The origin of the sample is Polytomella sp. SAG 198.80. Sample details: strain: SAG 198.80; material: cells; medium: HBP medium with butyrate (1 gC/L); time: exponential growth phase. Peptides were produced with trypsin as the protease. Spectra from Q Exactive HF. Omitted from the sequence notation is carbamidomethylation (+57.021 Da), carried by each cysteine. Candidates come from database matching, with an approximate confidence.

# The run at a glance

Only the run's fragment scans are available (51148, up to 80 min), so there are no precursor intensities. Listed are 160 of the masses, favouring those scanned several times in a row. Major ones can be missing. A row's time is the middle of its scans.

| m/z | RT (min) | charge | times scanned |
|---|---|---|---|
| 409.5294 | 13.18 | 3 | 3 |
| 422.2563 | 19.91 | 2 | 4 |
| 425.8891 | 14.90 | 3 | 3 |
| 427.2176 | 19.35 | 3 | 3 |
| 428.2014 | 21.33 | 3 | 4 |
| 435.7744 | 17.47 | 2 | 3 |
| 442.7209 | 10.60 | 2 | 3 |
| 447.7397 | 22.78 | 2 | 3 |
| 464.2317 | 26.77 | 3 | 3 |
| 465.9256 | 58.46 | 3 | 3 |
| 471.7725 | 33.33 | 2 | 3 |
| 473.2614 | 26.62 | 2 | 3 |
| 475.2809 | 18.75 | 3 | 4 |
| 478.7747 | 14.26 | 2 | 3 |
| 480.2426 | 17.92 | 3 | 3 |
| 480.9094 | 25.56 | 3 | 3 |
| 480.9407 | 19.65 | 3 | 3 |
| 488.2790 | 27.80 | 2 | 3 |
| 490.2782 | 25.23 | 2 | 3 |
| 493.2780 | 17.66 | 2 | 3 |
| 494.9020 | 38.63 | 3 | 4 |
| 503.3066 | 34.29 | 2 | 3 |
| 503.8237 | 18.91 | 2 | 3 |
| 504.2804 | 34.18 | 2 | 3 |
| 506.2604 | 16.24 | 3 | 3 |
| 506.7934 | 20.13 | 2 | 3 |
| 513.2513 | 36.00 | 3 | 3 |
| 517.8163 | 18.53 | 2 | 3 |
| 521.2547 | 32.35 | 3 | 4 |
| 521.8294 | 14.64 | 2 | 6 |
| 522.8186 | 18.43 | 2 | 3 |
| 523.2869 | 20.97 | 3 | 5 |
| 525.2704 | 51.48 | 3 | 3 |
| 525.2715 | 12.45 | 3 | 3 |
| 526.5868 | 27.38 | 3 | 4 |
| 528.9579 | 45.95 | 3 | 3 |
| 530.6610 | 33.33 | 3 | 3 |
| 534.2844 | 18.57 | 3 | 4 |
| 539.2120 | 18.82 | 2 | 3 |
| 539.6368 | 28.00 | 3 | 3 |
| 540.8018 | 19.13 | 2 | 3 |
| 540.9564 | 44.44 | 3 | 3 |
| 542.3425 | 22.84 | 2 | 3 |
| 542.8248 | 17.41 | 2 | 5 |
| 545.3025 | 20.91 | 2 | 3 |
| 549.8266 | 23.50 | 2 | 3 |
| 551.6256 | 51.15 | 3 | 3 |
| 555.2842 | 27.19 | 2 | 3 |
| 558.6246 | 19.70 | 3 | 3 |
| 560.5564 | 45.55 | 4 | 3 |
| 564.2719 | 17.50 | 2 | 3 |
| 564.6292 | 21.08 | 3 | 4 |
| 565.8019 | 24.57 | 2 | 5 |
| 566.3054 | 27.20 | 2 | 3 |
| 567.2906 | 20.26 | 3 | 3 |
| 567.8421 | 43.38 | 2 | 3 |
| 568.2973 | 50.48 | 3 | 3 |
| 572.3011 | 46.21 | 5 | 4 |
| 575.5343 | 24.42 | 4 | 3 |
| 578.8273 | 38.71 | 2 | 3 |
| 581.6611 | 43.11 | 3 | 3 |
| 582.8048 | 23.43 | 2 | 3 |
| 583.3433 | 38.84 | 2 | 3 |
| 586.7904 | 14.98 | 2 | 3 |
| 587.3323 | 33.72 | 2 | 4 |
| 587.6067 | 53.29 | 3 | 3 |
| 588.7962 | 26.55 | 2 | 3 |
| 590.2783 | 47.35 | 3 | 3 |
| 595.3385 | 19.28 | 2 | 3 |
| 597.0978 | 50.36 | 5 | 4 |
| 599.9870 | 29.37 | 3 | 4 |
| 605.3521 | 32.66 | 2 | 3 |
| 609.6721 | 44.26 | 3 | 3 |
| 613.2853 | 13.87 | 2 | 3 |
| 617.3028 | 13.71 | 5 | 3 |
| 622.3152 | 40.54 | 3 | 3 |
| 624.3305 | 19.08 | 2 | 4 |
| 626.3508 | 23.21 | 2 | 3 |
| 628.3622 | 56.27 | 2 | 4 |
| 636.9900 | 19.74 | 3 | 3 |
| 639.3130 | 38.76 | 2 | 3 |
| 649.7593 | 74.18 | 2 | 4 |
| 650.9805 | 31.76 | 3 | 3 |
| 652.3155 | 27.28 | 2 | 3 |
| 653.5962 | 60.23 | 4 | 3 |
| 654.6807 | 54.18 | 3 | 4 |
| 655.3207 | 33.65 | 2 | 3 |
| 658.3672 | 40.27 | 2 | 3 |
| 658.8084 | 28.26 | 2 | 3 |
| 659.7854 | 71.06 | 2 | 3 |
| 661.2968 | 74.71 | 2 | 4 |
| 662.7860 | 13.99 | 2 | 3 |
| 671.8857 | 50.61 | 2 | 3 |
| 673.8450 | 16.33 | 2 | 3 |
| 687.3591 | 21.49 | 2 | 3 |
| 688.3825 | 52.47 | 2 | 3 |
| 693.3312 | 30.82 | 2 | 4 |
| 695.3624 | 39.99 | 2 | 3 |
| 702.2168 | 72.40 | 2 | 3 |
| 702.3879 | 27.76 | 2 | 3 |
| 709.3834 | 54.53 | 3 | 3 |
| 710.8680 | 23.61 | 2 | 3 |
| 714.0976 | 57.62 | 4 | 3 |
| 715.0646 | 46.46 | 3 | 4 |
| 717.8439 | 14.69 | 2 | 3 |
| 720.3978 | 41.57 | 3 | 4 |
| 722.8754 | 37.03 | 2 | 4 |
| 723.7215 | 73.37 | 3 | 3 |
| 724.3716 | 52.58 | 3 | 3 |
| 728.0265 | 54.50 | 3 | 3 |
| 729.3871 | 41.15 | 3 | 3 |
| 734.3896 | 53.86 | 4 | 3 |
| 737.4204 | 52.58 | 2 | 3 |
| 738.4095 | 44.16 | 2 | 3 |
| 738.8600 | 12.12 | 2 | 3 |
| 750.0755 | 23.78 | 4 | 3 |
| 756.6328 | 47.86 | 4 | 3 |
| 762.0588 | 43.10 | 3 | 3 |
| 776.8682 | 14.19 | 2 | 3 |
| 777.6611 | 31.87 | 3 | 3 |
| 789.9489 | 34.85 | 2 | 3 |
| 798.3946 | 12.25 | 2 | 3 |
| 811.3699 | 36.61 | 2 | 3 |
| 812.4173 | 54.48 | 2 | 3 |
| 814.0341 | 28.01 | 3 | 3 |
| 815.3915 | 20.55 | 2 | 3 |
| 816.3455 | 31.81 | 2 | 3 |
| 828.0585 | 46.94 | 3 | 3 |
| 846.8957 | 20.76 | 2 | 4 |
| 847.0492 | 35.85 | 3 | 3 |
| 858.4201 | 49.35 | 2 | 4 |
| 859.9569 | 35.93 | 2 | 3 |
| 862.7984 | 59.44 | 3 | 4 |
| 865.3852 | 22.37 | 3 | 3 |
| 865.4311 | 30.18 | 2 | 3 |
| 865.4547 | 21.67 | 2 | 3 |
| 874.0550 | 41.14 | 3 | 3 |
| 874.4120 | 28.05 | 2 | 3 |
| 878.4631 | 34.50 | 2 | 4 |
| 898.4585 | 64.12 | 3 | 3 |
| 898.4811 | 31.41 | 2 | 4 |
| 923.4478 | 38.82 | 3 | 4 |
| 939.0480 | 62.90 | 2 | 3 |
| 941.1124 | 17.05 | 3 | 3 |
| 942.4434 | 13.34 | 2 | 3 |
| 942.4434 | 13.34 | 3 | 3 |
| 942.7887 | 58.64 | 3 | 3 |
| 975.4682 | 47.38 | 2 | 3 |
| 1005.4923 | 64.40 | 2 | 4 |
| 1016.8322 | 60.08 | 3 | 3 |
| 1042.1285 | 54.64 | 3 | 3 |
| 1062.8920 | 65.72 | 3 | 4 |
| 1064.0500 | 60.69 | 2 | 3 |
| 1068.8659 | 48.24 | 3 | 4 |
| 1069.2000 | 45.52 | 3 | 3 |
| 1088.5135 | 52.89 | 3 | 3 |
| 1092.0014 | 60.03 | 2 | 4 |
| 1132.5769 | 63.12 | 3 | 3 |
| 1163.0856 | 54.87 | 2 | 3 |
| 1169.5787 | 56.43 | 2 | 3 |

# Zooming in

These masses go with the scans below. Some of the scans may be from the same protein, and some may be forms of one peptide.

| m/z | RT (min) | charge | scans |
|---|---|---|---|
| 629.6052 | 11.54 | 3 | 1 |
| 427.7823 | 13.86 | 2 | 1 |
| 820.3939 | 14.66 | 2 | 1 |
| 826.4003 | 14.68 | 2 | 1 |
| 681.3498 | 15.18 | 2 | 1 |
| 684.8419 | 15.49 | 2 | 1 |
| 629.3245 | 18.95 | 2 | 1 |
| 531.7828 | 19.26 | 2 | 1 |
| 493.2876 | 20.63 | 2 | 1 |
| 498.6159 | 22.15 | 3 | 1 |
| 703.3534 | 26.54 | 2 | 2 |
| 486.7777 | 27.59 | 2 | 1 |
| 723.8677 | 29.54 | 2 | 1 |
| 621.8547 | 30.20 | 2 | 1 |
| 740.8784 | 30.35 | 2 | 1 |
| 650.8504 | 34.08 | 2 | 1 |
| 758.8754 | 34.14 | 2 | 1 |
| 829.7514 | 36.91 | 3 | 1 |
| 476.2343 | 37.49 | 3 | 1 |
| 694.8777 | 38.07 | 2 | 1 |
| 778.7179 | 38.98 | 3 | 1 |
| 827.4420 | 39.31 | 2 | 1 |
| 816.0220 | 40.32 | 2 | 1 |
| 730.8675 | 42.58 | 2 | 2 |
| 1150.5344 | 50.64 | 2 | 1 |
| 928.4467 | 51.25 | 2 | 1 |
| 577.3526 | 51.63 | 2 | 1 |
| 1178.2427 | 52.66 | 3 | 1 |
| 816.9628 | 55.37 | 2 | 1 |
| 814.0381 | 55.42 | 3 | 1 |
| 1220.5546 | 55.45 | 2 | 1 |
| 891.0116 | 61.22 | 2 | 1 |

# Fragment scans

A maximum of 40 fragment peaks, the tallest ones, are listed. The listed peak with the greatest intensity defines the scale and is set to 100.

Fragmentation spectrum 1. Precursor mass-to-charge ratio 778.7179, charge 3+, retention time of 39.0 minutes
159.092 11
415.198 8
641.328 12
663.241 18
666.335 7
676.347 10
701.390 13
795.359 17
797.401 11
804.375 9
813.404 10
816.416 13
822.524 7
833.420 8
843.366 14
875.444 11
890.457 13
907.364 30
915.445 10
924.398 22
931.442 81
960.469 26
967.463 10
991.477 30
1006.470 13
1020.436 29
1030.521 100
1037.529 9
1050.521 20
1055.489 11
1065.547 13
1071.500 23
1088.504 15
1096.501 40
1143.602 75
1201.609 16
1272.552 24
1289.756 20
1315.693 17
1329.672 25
Candidates:
1) RM(ox)EDDPFIIIQFHCQQLK (0.90)
Peak identities:
mz,ion
663.241,b5
676.347,y5
813.404,y6
843.366,b7-CH4SO
907.364,b7
960.469,y7
1020.436,b8
1071.500,y8-NH3
1201.609,y9

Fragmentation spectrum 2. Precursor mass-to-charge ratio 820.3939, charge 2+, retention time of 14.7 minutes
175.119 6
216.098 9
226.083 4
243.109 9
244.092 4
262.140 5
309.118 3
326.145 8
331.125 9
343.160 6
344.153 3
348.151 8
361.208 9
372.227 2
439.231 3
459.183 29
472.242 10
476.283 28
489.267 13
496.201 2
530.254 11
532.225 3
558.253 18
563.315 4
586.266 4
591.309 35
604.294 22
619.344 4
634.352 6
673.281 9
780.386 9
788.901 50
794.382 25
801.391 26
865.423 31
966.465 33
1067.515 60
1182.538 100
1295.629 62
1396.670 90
Candidates:
1) NQTLDTTACASTLSR with an M+1 precursor (0.99)
Peak identities:
mz,ion
175.119,y1
226.083,b2-NH3
243.109,b2
326.145,b3-H2O
344.153,b3
439.231,b4-H2O
476.283,y4
563.315,y5
634.352,y6
794.382,y7
865.423,y8
966.465,y9
1067.515,y10
1182.538,y11
1295.629,y12
1396.670,y13

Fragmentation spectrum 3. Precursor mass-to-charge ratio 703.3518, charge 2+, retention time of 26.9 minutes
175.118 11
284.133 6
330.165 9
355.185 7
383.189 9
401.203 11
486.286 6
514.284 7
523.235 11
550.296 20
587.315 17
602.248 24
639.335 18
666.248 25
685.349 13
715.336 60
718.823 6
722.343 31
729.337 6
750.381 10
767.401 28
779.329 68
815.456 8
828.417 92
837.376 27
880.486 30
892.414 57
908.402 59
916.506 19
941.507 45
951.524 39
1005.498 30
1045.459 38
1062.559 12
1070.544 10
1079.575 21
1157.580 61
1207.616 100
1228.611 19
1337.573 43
Candidates:
1) LASELLLNDM(ox)DR (0.90)
Peak identities:
mz,ion
175.118,y1
330.165,SEL internal
383.189,b4-H2O
401.203,b4
514.284,b5
602.248,y5-CH4SO
666.248,y5
715.336,y6-CH4SO
779.329,y6
828.417,y7-CH4SO
892.414,y7
941.507,y8-CH4SO
1005.498,y8
1070.544,y9-CH4SO
1157.580,y10-CH4SO
1228.611,y11-CH4SO

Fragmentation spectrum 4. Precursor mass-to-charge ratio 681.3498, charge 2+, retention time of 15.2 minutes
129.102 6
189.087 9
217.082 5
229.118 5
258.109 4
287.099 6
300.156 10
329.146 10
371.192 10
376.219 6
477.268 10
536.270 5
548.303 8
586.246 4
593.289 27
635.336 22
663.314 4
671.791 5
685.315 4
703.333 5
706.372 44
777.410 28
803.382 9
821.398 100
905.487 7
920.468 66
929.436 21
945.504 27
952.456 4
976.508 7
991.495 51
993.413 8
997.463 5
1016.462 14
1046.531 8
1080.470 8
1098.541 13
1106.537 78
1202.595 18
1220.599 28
Candidates:
1) AALDAVDASATSAAK (0.99)
Peak identities:
mz,ion
129.102,y1-H2O
189.087,TS internal
229.118,LD internal
300.156,ALD internal
371.192,b4
376.219,y4
477.268,y5
548.303,y6
635.336,y7
706.372,y8
803.382,y9-H2O
821.398,y9
920.468,y10
991.495,y11
1106.537,y12
1202.595,y13-NH3

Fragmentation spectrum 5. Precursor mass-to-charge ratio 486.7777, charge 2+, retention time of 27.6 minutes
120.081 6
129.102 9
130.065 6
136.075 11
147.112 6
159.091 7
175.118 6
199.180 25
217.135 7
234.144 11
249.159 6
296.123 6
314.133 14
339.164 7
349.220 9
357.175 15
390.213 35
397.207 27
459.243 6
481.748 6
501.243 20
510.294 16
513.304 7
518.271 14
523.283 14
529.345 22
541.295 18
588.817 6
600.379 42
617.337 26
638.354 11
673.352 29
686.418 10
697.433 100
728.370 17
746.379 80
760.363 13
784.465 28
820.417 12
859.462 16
Candidates:
1) LIEVQWGK (0.99)
Peak identities:
mz,ion
129.102,y1-H2O
147.112,y1
159.091,Imm-W
199.180,a2
339.164,EVQ-H2O internal
357.175,EVQ internal
390.213,y3
501.243,y4-NH3
518.271,y4
617.337,y5
728.370,y6-H2O
746.379,y6
859.462,y7
Probable co-eluting peptide: KVPESPFYLYSK (3+, m/z 486.59): y2 234.144, y3 397.207, b5 541.295, y5 673.352, y6 820.417

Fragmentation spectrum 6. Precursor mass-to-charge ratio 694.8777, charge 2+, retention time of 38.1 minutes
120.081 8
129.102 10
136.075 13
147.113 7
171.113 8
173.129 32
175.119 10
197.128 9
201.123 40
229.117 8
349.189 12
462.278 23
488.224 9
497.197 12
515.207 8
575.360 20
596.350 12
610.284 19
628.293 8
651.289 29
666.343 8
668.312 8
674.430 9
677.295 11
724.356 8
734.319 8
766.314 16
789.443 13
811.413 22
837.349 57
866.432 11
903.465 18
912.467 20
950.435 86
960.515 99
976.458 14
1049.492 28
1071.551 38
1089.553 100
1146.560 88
Candidates:
1) SLVEGNDVLLAMK (0.99)
Peak identities:
mz,ion
129.102,y1-H2O
147.113,y1
173.129,a2
201.123,b2
229.117,VE internal
349.189,y3
462.278,y4
575.360,y5
674.430,y6
789.443,y7
960.515,y9
1071.551,y10-H2O
1089.553,y10

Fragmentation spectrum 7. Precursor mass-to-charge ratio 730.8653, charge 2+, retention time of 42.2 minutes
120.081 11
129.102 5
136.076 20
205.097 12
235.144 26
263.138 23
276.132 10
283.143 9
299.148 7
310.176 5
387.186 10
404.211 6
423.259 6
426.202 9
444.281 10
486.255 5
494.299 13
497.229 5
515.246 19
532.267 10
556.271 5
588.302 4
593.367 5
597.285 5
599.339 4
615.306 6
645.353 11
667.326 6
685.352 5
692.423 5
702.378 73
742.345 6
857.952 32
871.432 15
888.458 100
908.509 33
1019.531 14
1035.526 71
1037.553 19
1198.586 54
Candidates:
1) VYYFWGLQQEK (0.99)
Peak identities:
mz,ion
120.081,Imm-F
129.102,y1-H2O
136.076,Imm-Y
235.144,a2
263.138,b2
387.186,y3-NH3
404.211,y3
426.202,b3
515.246,y4-NH3
532.267,y4
645.353,y5
685.352,y6-NH3
702.378,y6
871.432,y7-NH3
888.458,y7
1035.526,y8
1198.586,y9

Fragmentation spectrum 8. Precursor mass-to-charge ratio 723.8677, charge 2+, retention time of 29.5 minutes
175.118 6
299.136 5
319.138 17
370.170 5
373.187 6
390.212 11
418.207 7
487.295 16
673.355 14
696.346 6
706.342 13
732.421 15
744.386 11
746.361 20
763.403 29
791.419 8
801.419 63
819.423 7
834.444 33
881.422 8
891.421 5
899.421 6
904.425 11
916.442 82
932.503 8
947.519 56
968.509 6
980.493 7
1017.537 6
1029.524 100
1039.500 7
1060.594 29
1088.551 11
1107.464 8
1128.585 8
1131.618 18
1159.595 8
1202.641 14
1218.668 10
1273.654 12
Candidates:
1) FGNVIDGAADAIQR (0.99)
Peak identities:
mz,ion
175.118,y1
319.138,b3
390.212,a4
418.207,b4
487.295,y4
673.355,y6
744.386,y7
801.419,y8
899.421,y9-NH3
916.442,y9
1029.524,y10
1128.585,y11

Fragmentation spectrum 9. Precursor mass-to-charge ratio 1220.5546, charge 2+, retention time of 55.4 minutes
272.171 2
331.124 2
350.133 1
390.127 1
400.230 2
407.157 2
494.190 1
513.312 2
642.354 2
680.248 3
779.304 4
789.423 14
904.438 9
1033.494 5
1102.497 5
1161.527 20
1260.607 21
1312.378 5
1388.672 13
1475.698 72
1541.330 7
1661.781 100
Candidates:
1) SDQYDAVWSQVQEDFELQPR (0.99)
Peak identities:
mz,ion
272.171,y2
331.124,b3
350.133,YDA internal
400.230,y3
407.157,DQY internal
494.190,b4
513.312,y4
642.354,y5
680.248,b6
789.423,y6
904.438,y7
1033.494,y8
1260.607,y10
1388.672,y11
1475.698,y12
1661.781,y13

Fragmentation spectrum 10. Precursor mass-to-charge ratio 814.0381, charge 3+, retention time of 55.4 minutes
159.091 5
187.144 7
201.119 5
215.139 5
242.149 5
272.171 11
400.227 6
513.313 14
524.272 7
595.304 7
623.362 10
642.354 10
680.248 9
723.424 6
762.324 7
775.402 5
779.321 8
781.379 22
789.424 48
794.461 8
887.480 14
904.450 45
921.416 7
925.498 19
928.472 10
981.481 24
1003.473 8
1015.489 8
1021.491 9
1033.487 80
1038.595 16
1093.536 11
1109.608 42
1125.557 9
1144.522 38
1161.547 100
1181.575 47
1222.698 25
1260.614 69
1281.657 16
The same neutral mass as scan 9, at another charge and at about the same time. Shared peaks include scan 9's y2, y3, y4, y5, y6, y7, y8 and y10.
Candidates:
1) SDQYDAVWSQVQEDFELQPR (0.99)
Peak identities:
mz,ion
159.091,Imm-W
242.149,LQ internal
272.171,y2
400.227,y3
513.313,y4
642.354,y5
680.248,b6
779.321,b7
789.424,y6
904.450,y7
1015.489,y8-H2O
1033.487,y8
1144.522,y9-NH3
1161.547,y9
1260.614,y10

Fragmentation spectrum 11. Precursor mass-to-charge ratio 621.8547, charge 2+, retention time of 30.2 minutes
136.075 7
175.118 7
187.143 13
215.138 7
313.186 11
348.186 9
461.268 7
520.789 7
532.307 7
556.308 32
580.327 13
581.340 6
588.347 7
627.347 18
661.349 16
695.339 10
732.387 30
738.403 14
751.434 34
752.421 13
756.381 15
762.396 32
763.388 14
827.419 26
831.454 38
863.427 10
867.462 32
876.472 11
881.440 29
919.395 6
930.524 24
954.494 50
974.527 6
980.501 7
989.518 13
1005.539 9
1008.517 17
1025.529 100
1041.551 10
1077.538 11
Candidates:
1) ALQVVAEALSNK (0.99)
Peak identities:
mz,ion
313.186,b3
348.186,y3
461.268,y4
520.789,y10-H2O++
532.307,y5
661.349,y6
732.387,y7
831.454,y8
930.524,y9
1041.551,y10-NH3

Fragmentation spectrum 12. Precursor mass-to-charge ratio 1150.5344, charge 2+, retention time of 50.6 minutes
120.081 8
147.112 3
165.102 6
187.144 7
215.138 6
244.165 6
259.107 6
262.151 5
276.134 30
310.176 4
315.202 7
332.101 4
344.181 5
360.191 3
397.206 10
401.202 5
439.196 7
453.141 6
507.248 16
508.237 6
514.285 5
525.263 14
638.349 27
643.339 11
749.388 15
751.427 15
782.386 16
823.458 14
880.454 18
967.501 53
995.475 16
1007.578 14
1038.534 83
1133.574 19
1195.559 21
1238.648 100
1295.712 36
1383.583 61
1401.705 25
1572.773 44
Candidates:
1) FQYECGNYSLASELLQSYK (0.99)
Peak identities:
mz,ion
120.081,Imm-F
147.112,y1
259.107,b2-NH3
276.134,b2
310.176,y2
332.101,CGN internal
397.206,y3
401.202,LASE internal
439.196,b3
453.141,YEC internal
507.248,y4-H2O
508.237,y4-NH3
525.263,y4
638.349,y5
749.388,y13-H2O++
751.427,y6
880.454,y7
967.501,y8
1038.534,y9
1238.648,y11
1401.705,y12
1572.773,y14

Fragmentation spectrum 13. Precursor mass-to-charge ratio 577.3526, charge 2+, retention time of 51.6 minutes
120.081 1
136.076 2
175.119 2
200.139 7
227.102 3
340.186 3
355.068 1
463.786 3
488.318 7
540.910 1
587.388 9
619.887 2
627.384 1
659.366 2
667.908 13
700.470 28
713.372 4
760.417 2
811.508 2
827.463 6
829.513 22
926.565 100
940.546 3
Candidates:
1) NIPELVSLLR (0.99)
Peak identities:
mz,ion
175.119,y1
200.139,a2
227.102,PE internal
340.186,IPE internal
463.786,y8++
488.318,y4
587.388,y5
700.470,y6
811.508,y7-H2O
829.513,y7
926.565,y8

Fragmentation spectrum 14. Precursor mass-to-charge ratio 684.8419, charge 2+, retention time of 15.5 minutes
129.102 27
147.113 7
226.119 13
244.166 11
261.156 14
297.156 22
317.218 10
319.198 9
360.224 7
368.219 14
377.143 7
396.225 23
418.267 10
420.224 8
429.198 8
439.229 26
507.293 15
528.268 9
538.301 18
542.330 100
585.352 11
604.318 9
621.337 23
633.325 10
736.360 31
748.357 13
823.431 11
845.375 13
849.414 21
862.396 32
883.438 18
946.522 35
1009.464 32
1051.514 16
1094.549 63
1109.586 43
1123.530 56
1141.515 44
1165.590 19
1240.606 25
Candidates:
1) KVSYHGSSYNVK (0.90)
Peak identities:
mz,ion
129.102,y1-H2O
147.113,y1
360.224,y3
736.360,y7-H2O
1009.464,b9
1123.530,b10
1141.515,y10
1240.606,y11

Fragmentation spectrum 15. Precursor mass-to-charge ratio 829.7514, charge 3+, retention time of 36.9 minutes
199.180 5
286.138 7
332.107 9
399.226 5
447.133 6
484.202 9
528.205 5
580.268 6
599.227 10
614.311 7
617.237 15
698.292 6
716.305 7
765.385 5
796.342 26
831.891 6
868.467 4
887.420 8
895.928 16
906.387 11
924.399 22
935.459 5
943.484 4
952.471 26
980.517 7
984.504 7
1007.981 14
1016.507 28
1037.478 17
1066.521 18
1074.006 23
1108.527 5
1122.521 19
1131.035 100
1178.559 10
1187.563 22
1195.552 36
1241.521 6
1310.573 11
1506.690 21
Candidates:
1) LLNDQLQRPVDSALQSEFEER (0.99)
Peak identities:
mz,ion
199.180,a2
580.268,y4
796.342,y6
831.891,y14++
887.420,y15-NH3++
895.928,y15++
906.387,y7-H2O
924.399,y7
952.471,y16++
1007.981,y17-NH3++
1016.507,y17++
1037.478,y8
1074.006,y18++
1108.527,y9
1122.521,y19-NH3++
1131.035,y19++
1178.559,y20-H2O++
1187.563,y20++
1195.552,y10
1310.573,y11
1506.690,y13

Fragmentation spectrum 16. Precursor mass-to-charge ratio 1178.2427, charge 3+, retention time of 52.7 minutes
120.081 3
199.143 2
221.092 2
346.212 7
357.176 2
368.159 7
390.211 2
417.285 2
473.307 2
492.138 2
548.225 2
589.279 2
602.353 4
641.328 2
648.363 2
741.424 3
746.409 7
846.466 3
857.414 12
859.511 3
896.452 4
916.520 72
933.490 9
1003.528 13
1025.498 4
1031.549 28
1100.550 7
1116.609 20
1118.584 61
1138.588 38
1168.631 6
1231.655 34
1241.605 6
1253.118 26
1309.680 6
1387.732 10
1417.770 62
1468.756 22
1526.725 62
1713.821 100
Candidates:
1) GYFLGDDFINDSRPSATTTSGVLSN(deam)GIGSVLSQR (0.90)
Peak identities:
mz,ion
120.081,Imm-F
221.092,b2
357.176,PSAT internal
368.159,b3
390.211,y3
602.353,y5
746.409,y7
859.511,y8
916.520,y9
1031.549,y10
1100.550,y11-H2O
1118.584,y11
1138.588,y23++
1231.655,y12
1253.118,y25++
1309.680,y26++
1387.732,y14
1526.725,y30++

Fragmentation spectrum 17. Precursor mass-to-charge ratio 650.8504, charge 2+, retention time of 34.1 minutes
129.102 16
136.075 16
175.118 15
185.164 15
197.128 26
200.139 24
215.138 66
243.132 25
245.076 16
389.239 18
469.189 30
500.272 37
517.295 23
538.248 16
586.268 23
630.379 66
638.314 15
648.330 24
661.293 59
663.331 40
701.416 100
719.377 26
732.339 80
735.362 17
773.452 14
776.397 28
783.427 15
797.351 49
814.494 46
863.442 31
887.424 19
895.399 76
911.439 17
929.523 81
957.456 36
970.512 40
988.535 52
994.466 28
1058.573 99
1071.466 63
Candidates:
1) EIEDLALQIEK (0.99)
Peak identities:
mz,ion
129.102,y1-H2O
215.138,a2
243.132,b2
389.239,y3
469.189,b4-H2O
500.272,y4-NH3
517.295,y4
630.379,y5
701.416,y6
814.494,y7
929.523,y8
1058.573,y9

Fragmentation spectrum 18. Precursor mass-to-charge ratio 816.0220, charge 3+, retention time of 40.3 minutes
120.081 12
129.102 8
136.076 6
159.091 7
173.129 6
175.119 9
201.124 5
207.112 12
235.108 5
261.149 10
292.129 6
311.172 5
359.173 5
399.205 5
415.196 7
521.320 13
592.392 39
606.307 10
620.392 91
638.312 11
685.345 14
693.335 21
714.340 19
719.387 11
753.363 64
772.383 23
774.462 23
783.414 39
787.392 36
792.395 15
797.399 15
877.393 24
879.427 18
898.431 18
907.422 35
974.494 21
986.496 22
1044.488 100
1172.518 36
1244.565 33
Candidates:
1) SFGWSQSESFMQHDVQEFNR (0.90)
Peak identities:
mz,ion
120.081,Imm-F
159.091,Imm-W
175.119,y1
207.112,a2
235.108,b2
292.129,b3
693.335,y5
792.395,y6
877.393,y14++
907.422,y7
1044.488,y8

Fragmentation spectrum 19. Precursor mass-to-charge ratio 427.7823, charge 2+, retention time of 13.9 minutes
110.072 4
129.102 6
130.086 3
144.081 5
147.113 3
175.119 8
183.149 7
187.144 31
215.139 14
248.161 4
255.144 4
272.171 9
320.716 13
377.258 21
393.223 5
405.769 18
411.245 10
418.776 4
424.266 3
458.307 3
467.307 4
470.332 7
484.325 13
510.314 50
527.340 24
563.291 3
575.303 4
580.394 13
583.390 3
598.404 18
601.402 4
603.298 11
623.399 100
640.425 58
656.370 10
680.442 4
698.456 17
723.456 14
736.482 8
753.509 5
Candidates:
1) TLVRIPR (0.90)
Peak identities:
mz,ion
175.119,y1
187.144,a2
215.139,b2
255.144,y2-NH3
272.171,y2
320.716,y5++
377.258,y6++
418.776,prec-H2O++
583.390,b5
623.399,y5-NH3
640.425,y5
680.442,b6
736.482,y6-NH3
753.509,y6

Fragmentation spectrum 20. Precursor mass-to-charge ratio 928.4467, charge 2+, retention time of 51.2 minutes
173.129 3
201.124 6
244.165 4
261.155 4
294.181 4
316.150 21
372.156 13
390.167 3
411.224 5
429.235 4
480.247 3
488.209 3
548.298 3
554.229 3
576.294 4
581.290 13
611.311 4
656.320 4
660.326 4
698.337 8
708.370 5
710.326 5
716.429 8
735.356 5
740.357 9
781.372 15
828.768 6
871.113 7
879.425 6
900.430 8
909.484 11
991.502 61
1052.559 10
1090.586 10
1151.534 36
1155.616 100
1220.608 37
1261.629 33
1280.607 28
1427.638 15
Candidates:
1) SLDLFECPIAETADFK (0.99)
Peak identities:
mz,ion
173.129,a2
201.124,b2
294.181,y2
316.150,b3
411.224,b4-H2O
429.235,b4
480.247,y4
576.294,b5
581.290,y5
710.326,y6
781.372,y7
991.502,y9
1151.534,y10
1280.607,y11
1427.638,y12

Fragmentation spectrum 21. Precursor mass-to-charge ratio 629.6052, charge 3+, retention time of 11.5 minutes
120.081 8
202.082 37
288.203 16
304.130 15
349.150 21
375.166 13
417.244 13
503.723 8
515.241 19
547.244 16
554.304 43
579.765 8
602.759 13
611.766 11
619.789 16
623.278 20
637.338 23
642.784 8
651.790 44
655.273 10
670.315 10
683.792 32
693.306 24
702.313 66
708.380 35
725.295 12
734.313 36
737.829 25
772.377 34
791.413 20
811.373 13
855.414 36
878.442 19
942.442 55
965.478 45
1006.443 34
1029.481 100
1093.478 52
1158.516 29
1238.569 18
Candidates:
1) SNFATGSESSM(ox)AM(ox)HEIR (0.99)
Peak identities:
mz,ion
120.081,Imm-F
202.082,b2
288.203,y2
349.150,b3
417.244,y3
503.723,y8++
515.241,y9-CH4SO++
547.244,y9++
554.304,y4
579.765,y10-CH4SO++
602.759,y10-H2O++
611.766,y10++
623.278,y11-CH4SO++
637.338,y5-CH4SO
651.790,y12-CH4SO++
655.273,y11++
683.792,y12++
702.313,y13-CH4SO++
708.380,y6-CH4SO
734.313,y13++
772.377,y6
855.414,y7-CH4SO
942.442,y8-CH4SO
1006.443,y8
1029.481,y9-CH4SO
1093.478,y9
1158.516,y10-CH4SO

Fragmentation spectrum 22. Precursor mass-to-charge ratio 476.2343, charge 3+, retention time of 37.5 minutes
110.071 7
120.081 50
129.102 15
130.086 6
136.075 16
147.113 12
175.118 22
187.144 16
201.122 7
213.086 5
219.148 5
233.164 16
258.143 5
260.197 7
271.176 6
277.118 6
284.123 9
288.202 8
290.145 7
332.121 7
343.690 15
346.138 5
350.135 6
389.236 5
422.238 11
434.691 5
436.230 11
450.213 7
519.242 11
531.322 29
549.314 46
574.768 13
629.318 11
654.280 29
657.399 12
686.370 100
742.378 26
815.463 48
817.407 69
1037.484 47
Candidates:
1) LFEGYMHNFIR (0.99)
Peak identities:
mz,ion
110.071,Imm-H
120.081,Imm-F
136.075,Imm-Y
175.118,y1
233.164,a2
271.176,y2-NH3
277.118,FE internal
288.202,y2
332.121,EGY-H2O internal
343.690,y5++
350.135,EGY internal
549.314,y4
574.768,y9-H2O++
686.370,y5
817.407,y6
1037.484,y8

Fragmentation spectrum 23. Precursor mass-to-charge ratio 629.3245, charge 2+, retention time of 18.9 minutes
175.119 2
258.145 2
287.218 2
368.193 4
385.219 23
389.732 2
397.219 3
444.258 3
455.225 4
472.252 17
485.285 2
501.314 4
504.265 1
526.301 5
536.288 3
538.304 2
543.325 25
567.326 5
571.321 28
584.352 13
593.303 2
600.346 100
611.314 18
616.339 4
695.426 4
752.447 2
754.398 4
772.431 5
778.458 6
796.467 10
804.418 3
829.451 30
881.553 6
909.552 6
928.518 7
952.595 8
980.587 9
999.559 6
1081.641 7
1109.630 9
Candidates:
1) EEAVGGVDAALAR (0.90)
Peak identities:
mz,ion
175.119,y1
501.314,y5
616.339,y6
772.431,y8
829.451,y9
928.518,y10
999.559,y11
Probable co-eluting peptide: RLNTPLTLAEK (2+, m/z 628.37): b4 485.285, b7 796.467, b8 909.552, b9 980.587, b10 1109.630

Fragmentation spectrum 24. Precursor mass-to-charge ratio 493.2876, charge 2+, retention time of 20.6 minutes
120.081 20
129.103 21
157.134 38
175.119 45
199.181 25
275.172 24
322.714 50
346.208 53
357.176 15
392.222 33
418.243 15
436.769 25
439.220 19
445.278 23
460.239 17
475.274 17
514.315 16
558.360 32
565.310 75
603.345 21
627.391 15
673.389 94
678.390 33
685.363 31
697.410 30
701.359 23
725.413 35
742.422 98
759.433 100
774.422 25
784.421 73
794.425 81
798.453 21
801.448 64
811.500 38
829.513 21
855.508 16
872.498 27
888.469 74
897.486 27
Candidates:
1) ALQDLVAAGK (0.99)
Peak identities:
mz,ion
129.103,y1-H2O
157.134,a2
275.172,y3
346.208,y4
357.176,LQD internal
392.222,y8-H2O++
445.278,y5
558.360,y6
673.389,y7
784.421,y8-NH3
801.448,y8

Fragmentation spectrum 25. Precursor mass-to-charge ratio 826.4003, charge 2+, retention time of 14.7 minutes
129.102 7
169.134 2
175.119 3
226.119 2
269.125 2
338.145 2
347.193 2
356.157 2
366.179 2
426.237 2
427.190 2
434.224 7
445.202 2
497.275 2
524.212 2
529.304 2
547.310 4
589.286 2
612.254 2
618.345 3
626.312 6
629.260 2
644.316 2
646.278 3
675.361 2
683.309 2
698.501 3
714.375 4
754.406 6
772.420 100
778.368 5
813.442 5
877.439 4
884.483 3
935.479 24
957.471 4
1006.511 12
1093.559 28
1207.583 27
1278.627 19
Candidates:
1) GASSAANSAYPGALSAEK (0.99)
Peak identities:
mz,ion
129.102,y1-H2O
226.119,PGA internal
347.193,y3
356.157,b5-H2O
426.237,PGALS internal
427.190,b6-H2O
434.224,y4
445.202,b6
529.304,y5-H2O
547.310,y5
618.345,y6
629.260,b8-NH3
646.278,b8
675.361,y7
754.406,y8-H2O
772.420,y8
935.479,y9
1006.511,y10
1093.559,y11
1207.583,y12
1278.627,y13

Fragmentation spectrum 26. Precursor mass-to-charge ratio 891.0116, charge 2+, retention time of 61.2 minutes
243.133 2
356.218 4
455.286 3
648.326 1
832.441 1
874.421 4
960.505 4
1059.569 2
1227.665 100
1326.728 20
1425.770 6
Candidates:
1) ELLVVPAVQAIVESTGR (0.99)
Peak identities:
mz,ion
243.133,b2
356.218,b3
455.286,b4
648.326,y6
832.441,y8
960.505,y9
1059.569,y10
1227.665,y12
1326.728,y13

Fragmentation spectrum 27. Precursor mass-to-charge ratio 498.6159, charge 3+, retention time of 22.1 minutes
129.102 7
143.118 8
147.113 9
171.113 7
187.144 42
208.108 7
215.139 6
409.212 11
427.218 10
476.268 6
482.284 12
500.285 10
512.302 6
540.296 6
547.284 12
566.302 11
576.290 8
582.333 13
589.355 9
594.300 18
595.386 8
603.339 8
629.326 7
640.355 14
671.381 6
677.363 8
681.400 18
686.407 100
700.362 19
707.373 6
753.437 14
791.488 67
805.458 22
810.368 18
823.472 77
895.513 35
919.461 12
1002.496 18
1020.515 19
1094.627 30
Candidates: unknown

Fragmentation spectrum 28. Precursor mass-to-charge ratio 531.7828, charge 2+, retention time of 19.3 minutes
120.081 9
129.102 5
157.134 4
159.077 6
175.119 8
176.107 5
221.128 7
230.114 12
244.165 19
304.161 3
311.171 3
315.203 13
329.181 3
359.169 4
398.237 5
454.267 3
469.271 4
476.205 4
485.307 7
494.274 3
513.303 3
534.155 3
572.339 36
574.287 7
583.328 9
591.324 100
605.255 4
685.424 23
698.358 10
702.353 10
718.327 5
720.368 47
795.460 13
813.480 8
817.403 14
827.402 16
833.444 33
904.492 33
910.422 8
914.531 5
Candidates:
1) SAALEPTFAR (0.99)
Peak identities:
mz,ion
120.081,Imm-F
159.077,b2
175.119,y1
230.114,b3
494.274,y4
591.324,y5
702.353,y6-H2O
720.368,y6
817.403,b8
833.444,y7
904.492,y8

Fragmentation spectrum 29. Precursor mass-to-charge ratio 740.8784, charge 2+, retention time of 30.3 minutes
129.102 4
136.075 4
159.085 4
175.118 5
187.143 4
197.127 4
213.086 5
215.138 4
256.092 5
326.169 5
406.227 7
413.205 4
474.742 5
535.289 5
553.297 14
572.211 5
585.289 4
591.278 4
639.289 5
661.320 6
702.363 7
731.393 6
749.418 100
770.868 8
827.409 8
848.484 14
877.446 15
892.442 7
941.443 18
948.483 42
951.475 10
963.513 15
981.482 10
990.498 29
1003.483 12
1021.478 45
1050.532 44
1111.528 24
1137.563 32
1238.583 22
Candidates:
1) ETLSSDVPVFSATK (0.99)
Peak identities:
mz,ion
129.102,y1-H2O
187.143,TL-CO internal
197.127,VP internal
213.086,b2-H2O
215.138,TL internal
326.169,b3-H2O
406.227,y4
413.205,b4-H2O
535.289,y5-H2O
553.297,y5
749.418,y7
848.484,y8
963.513,y9
1050.532,y10
1137.563,y11

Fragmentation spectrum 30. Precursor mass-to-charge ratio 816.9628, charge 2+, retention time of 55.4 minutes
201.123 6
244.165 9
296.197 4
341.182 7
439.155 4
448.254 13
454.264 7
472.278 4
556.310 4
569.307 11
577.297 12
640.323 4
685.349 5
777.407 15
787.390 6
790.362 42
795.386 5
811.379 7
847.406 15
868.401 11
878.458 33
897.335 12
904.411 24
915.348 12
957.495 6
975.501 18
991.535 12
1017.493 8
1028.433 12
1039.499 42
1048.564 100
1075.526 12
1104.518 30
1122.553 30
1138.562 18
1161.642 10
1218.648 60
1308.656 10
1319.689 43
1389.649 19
Candidates:
1) LSLTGLGLTSLEGFPK (0.99)
Peak identities:
mz,ion
201.123,b2
244.165,y2
296.197,b3-H2O
448.254,y4
454.264,b5-H2O
472.278,b5
577.297,y5
777.407,y7
878.458,y8
991.535,y9
1048.564,y10
1161.642,y11

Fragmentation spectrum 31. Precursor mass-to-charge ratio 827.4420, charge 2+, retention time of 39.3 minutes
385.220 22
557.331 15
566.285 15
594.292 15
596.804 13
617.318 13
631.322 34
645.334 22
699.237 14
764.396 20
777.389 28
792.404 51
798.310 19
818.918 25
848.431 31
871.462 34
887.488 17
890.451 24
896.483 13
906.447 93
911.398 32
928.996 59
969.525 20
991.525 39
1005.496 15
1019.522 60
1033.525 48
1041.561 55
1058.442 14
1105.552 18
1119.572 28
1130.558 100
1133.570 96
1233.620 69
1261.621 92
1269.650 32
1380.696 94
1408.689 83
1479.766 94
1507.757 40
Candidates:
1) IRDPYFNLNQFVK (0.99)
Peak identities:
mz,ion
385.220,b3
631.322,b10++
645.334,b5
792.404,b6
818.918,prec-NH3++
906.447,b7
1019.522,b8
1133.570,b9
1261.621,b10
1269.650,y10
1380.696,a11
1408.689,b11
1479.766,a12
1507.757,b12

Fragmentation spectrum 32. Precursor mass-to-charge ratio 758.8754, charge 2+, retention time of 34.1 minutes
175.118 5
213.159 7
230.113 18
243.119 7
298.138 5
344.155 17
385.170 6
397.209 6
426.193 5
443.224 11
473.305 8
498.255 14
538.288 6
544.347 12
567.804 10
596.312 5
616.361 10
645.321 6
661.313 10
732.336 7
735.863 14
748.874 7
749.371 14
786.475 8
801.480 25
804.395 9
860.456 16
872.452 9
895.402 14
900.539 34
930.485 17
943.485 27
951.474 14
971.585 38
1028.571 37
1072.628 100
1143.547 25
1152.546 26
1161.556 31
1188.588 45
Candidates:
1) GVAQSMALNFYTSK (0.90)
Peak identities:
mz,ion
426.193,b5-NH3
443.224,b5
498.255,y4
645.321,y5
872.452,y7
943.485,y8
1143.547,y10-H2O
1161.556,y10

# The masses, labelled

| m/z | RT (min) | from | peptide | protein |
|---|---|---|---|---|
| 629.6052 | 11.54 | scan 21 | SNFATGSESSM(ox)AM(ox)HEIR | Tim44-like domain-containing protein (A0A7S0UX04) |
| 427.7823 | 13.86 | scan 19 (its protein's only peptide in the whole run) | TLVRIPR | Uncharacterized protein (A0A7S0VNX4) (rests on one peptide) |
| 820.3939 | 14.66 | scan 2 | NQTLDTTACASTLSR with an M+1 precursor | DUF155 domain-containing protein (A0A7S0UN55) |
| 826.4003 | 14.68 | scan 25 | GASSAANSAYPGALSAEK | Uncharacterized protein (A0A7S0YD35) |
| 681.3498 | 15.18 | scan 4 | AALDAVDASATSAAK | NADP-dependent oxidoreductase domain-containing protein (A0A7S0VKS4) |
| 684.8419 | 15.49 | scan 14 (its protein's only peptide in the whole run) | KVSYHGSSYNVK | Uncharacterized protein (A0A7S0UX21) (rests on one peptide) |
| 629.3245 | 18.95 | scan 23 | EEAVGGVDAALAR | MICOS complex subunit MIC60 (A0A6U0VF67) |
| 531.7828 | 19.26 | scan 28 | SAALEPTFAR | NADP-dependent oxidoreductase domain-containing protein (A0A7S0VKS4) |
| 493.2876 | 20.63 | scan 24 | ALQDLVAAGK | NADP-dependent oxidoreductase domain-containing protein (A0A7S0VKS4) |
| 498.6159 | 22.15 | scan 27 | unassigned | - |
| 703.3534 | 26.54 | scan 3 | LASELLLNDM(ox)DR | Eukaryotic translation initiation factor 3 subunit E N-terminal domain-containing protein (A0A7S0YBW3) |
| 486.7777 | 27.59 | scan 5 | LIEVQWGK | Eukaryotic translation initiation factor 3 subunit E N-terminal domain-containing protein (A0A7S0YBW3) |
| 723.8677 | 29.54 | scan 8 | FGNVIDGAADAIQR | Tim44-like domain-containing protein (A0A7S0UX04) |
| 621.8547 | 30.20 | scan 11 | ALQVVAEALSNK | Glutaredoxin (A0A7S0VBN1) |
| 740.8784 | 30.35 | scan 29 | ETLSSDVPVFSATK | Tim44-like domain-containing protein (A0A7S0UX04) |
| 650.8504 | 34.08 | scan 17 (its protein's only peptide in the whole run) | EIEDLALQIEK | Uncharacterized protein (A0A7S0UJY1) (rests on one peptide) |
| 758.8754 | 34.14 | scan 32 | GVAQSMALNFYTSK | DUF155 domain-containing protein (A0A7S0UN55) |
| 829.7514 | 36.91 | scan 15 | LLNDQLQRPVDSALQSEFEER | Uncharacterized protein (A0A7S0YD35) |
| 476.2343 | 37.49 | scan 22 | LFEGYMHNFIR | Ubiquitin carboxyl-terminal hydrolase (A0A7S0YLX2) |
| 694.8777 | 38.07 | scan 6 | SLVEGNDVLLAMK | Glutaredoxin (A0A7S0VBN1) |
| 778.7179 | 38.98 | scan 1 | RM(ox)EDDPFIIIQFHCQQLK | Tim44-like domain-containing protein (A0A7S0UX04) |
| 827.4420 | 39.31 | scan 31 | IRDPYFNLNQFVK | Tim44-like domain-containing protein (A0A7S0UX04) |
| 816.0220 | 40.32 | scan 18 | SFGWSQSESFMQHDVQEFNR | Ubiquitin carboxyl-terminal hydrolase (A0A7S0YLX2) |
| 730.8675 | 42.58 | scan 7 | VYYFWGLQQEK | Tim44-like domain-containing protein (A0A7S0UX04) |
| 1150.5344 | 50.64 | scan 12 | FQYECGNYSLASELLQSYK | Eukaryotic translation initiation factor 3 subunit E N-terminal domain-containing protein (A0A7S0YBW3) |
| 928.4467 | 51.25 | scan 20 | SLDLFECPIAETADFK | U2A'/phosphoprotein 32 family A C-terminal domain-containing protein (A0A7S0YF82) |
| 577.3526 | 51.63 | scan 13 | NIPELVSLLR | phosphoserine phosphatase (A0A7S0V9Q1) |
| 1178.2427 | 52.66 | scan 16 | GYFLGDDFINDSRPSATTTSGVLSN(deam)GIGSVLSQR | DUF155 domain-containing protein (A0A7S0UN55) |
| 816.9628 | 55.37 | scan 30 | LSLTGLGLTSLEGFPK | U2A'/phosphoprotein 32 family A C-terminal domain-containing protein (A0A7S0YF82) |
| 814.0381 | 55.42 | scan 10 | SDQYDAVWSQVQEDFELQPR | DUF155 domain-containing protein (A0A7S0UN55) |
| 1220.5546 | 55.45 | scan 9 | SDQYDAVWSQVQEDFELQPR | DUF155 domain-containing protein (A0A7S0UN55) |
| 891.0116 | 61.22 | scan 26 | ELLVVPAVQAIVESTGR | NADP-dependent oxidoreductase domain-containing protein (A0A7S0VKS4) |

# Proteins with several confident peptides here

- Scans 1, 7, 8, 21, 29 and 31: 6 peptides of Tim44-like domain-containing protein (PPAR00522_LOCUS6551, A0A7S0UX04, Polytomella parva). These scans cover residues 112-125, 214-243, 307-324 and 330-354 of its 383 residues.
- Scans 2, 9, 10, 16 and 32: 4 peptides of DUF155 domain-containing protein (PPAR00522_LOCUS354, A0A7S0UN55, Polytomella parva). These scans cover residues 63-77, 122-155, 308-321 and 392-411 of its 479 residues.
- Scans 3, 5 and 12: 3 peptides of Eukaryotic translation initiation factor 3 subunit E N-terminal domain-containing protein (PPAR00522_LOCUS4385, A0A7S0YBW3, Polytomella parva). These scans cover residues 138-156 and 165-184 of its 186 residues.
- Scans 4, 24, 26 and 28: 4 peptides of NADP-dependent oxidoreductase domain-containing protein (PPAR00522_LOCUS21660, A0A7S0VKS4, Polytomella parva). These scans cover residues 84-93, 222-231, 309-325 and 379-393 of its 429 residues.
- Scans 6 and 11: 2 peptides of Glutaredoxin (PPAR00522_LOCUS16076, A0A7S0VBN1, Polytomella parva). These scans cover residues 37-48 and 118-130 of its 326 residues.
- Scans 15 and 25: 2 peptides of Uncharacterized protein (PPAR00522_LOCUS296, A0A7S0YD35, Polytomella parva). These scans cover residues 229-246 and 332-352 of its 487 residues.
- Scans 18 and 22: 2 peptides of Ubiquitin carboxyl-terminal hydrolase (PPAR00522_LOCUS16392, A0A7S0YLX2, Polytomella parva). These scans cover residues 320-339 and 361-371 of its 666 residues.
- Scans 20 and 30: 2 peptides of U2A'/phosphoprotein 32 family A C-terminal domain-containing protein (PPAR00522_LOCUS3461, A0A7S0YF82, Polytomella parva). These scans cover residues 65-80 and 133-148 of its 245 residues.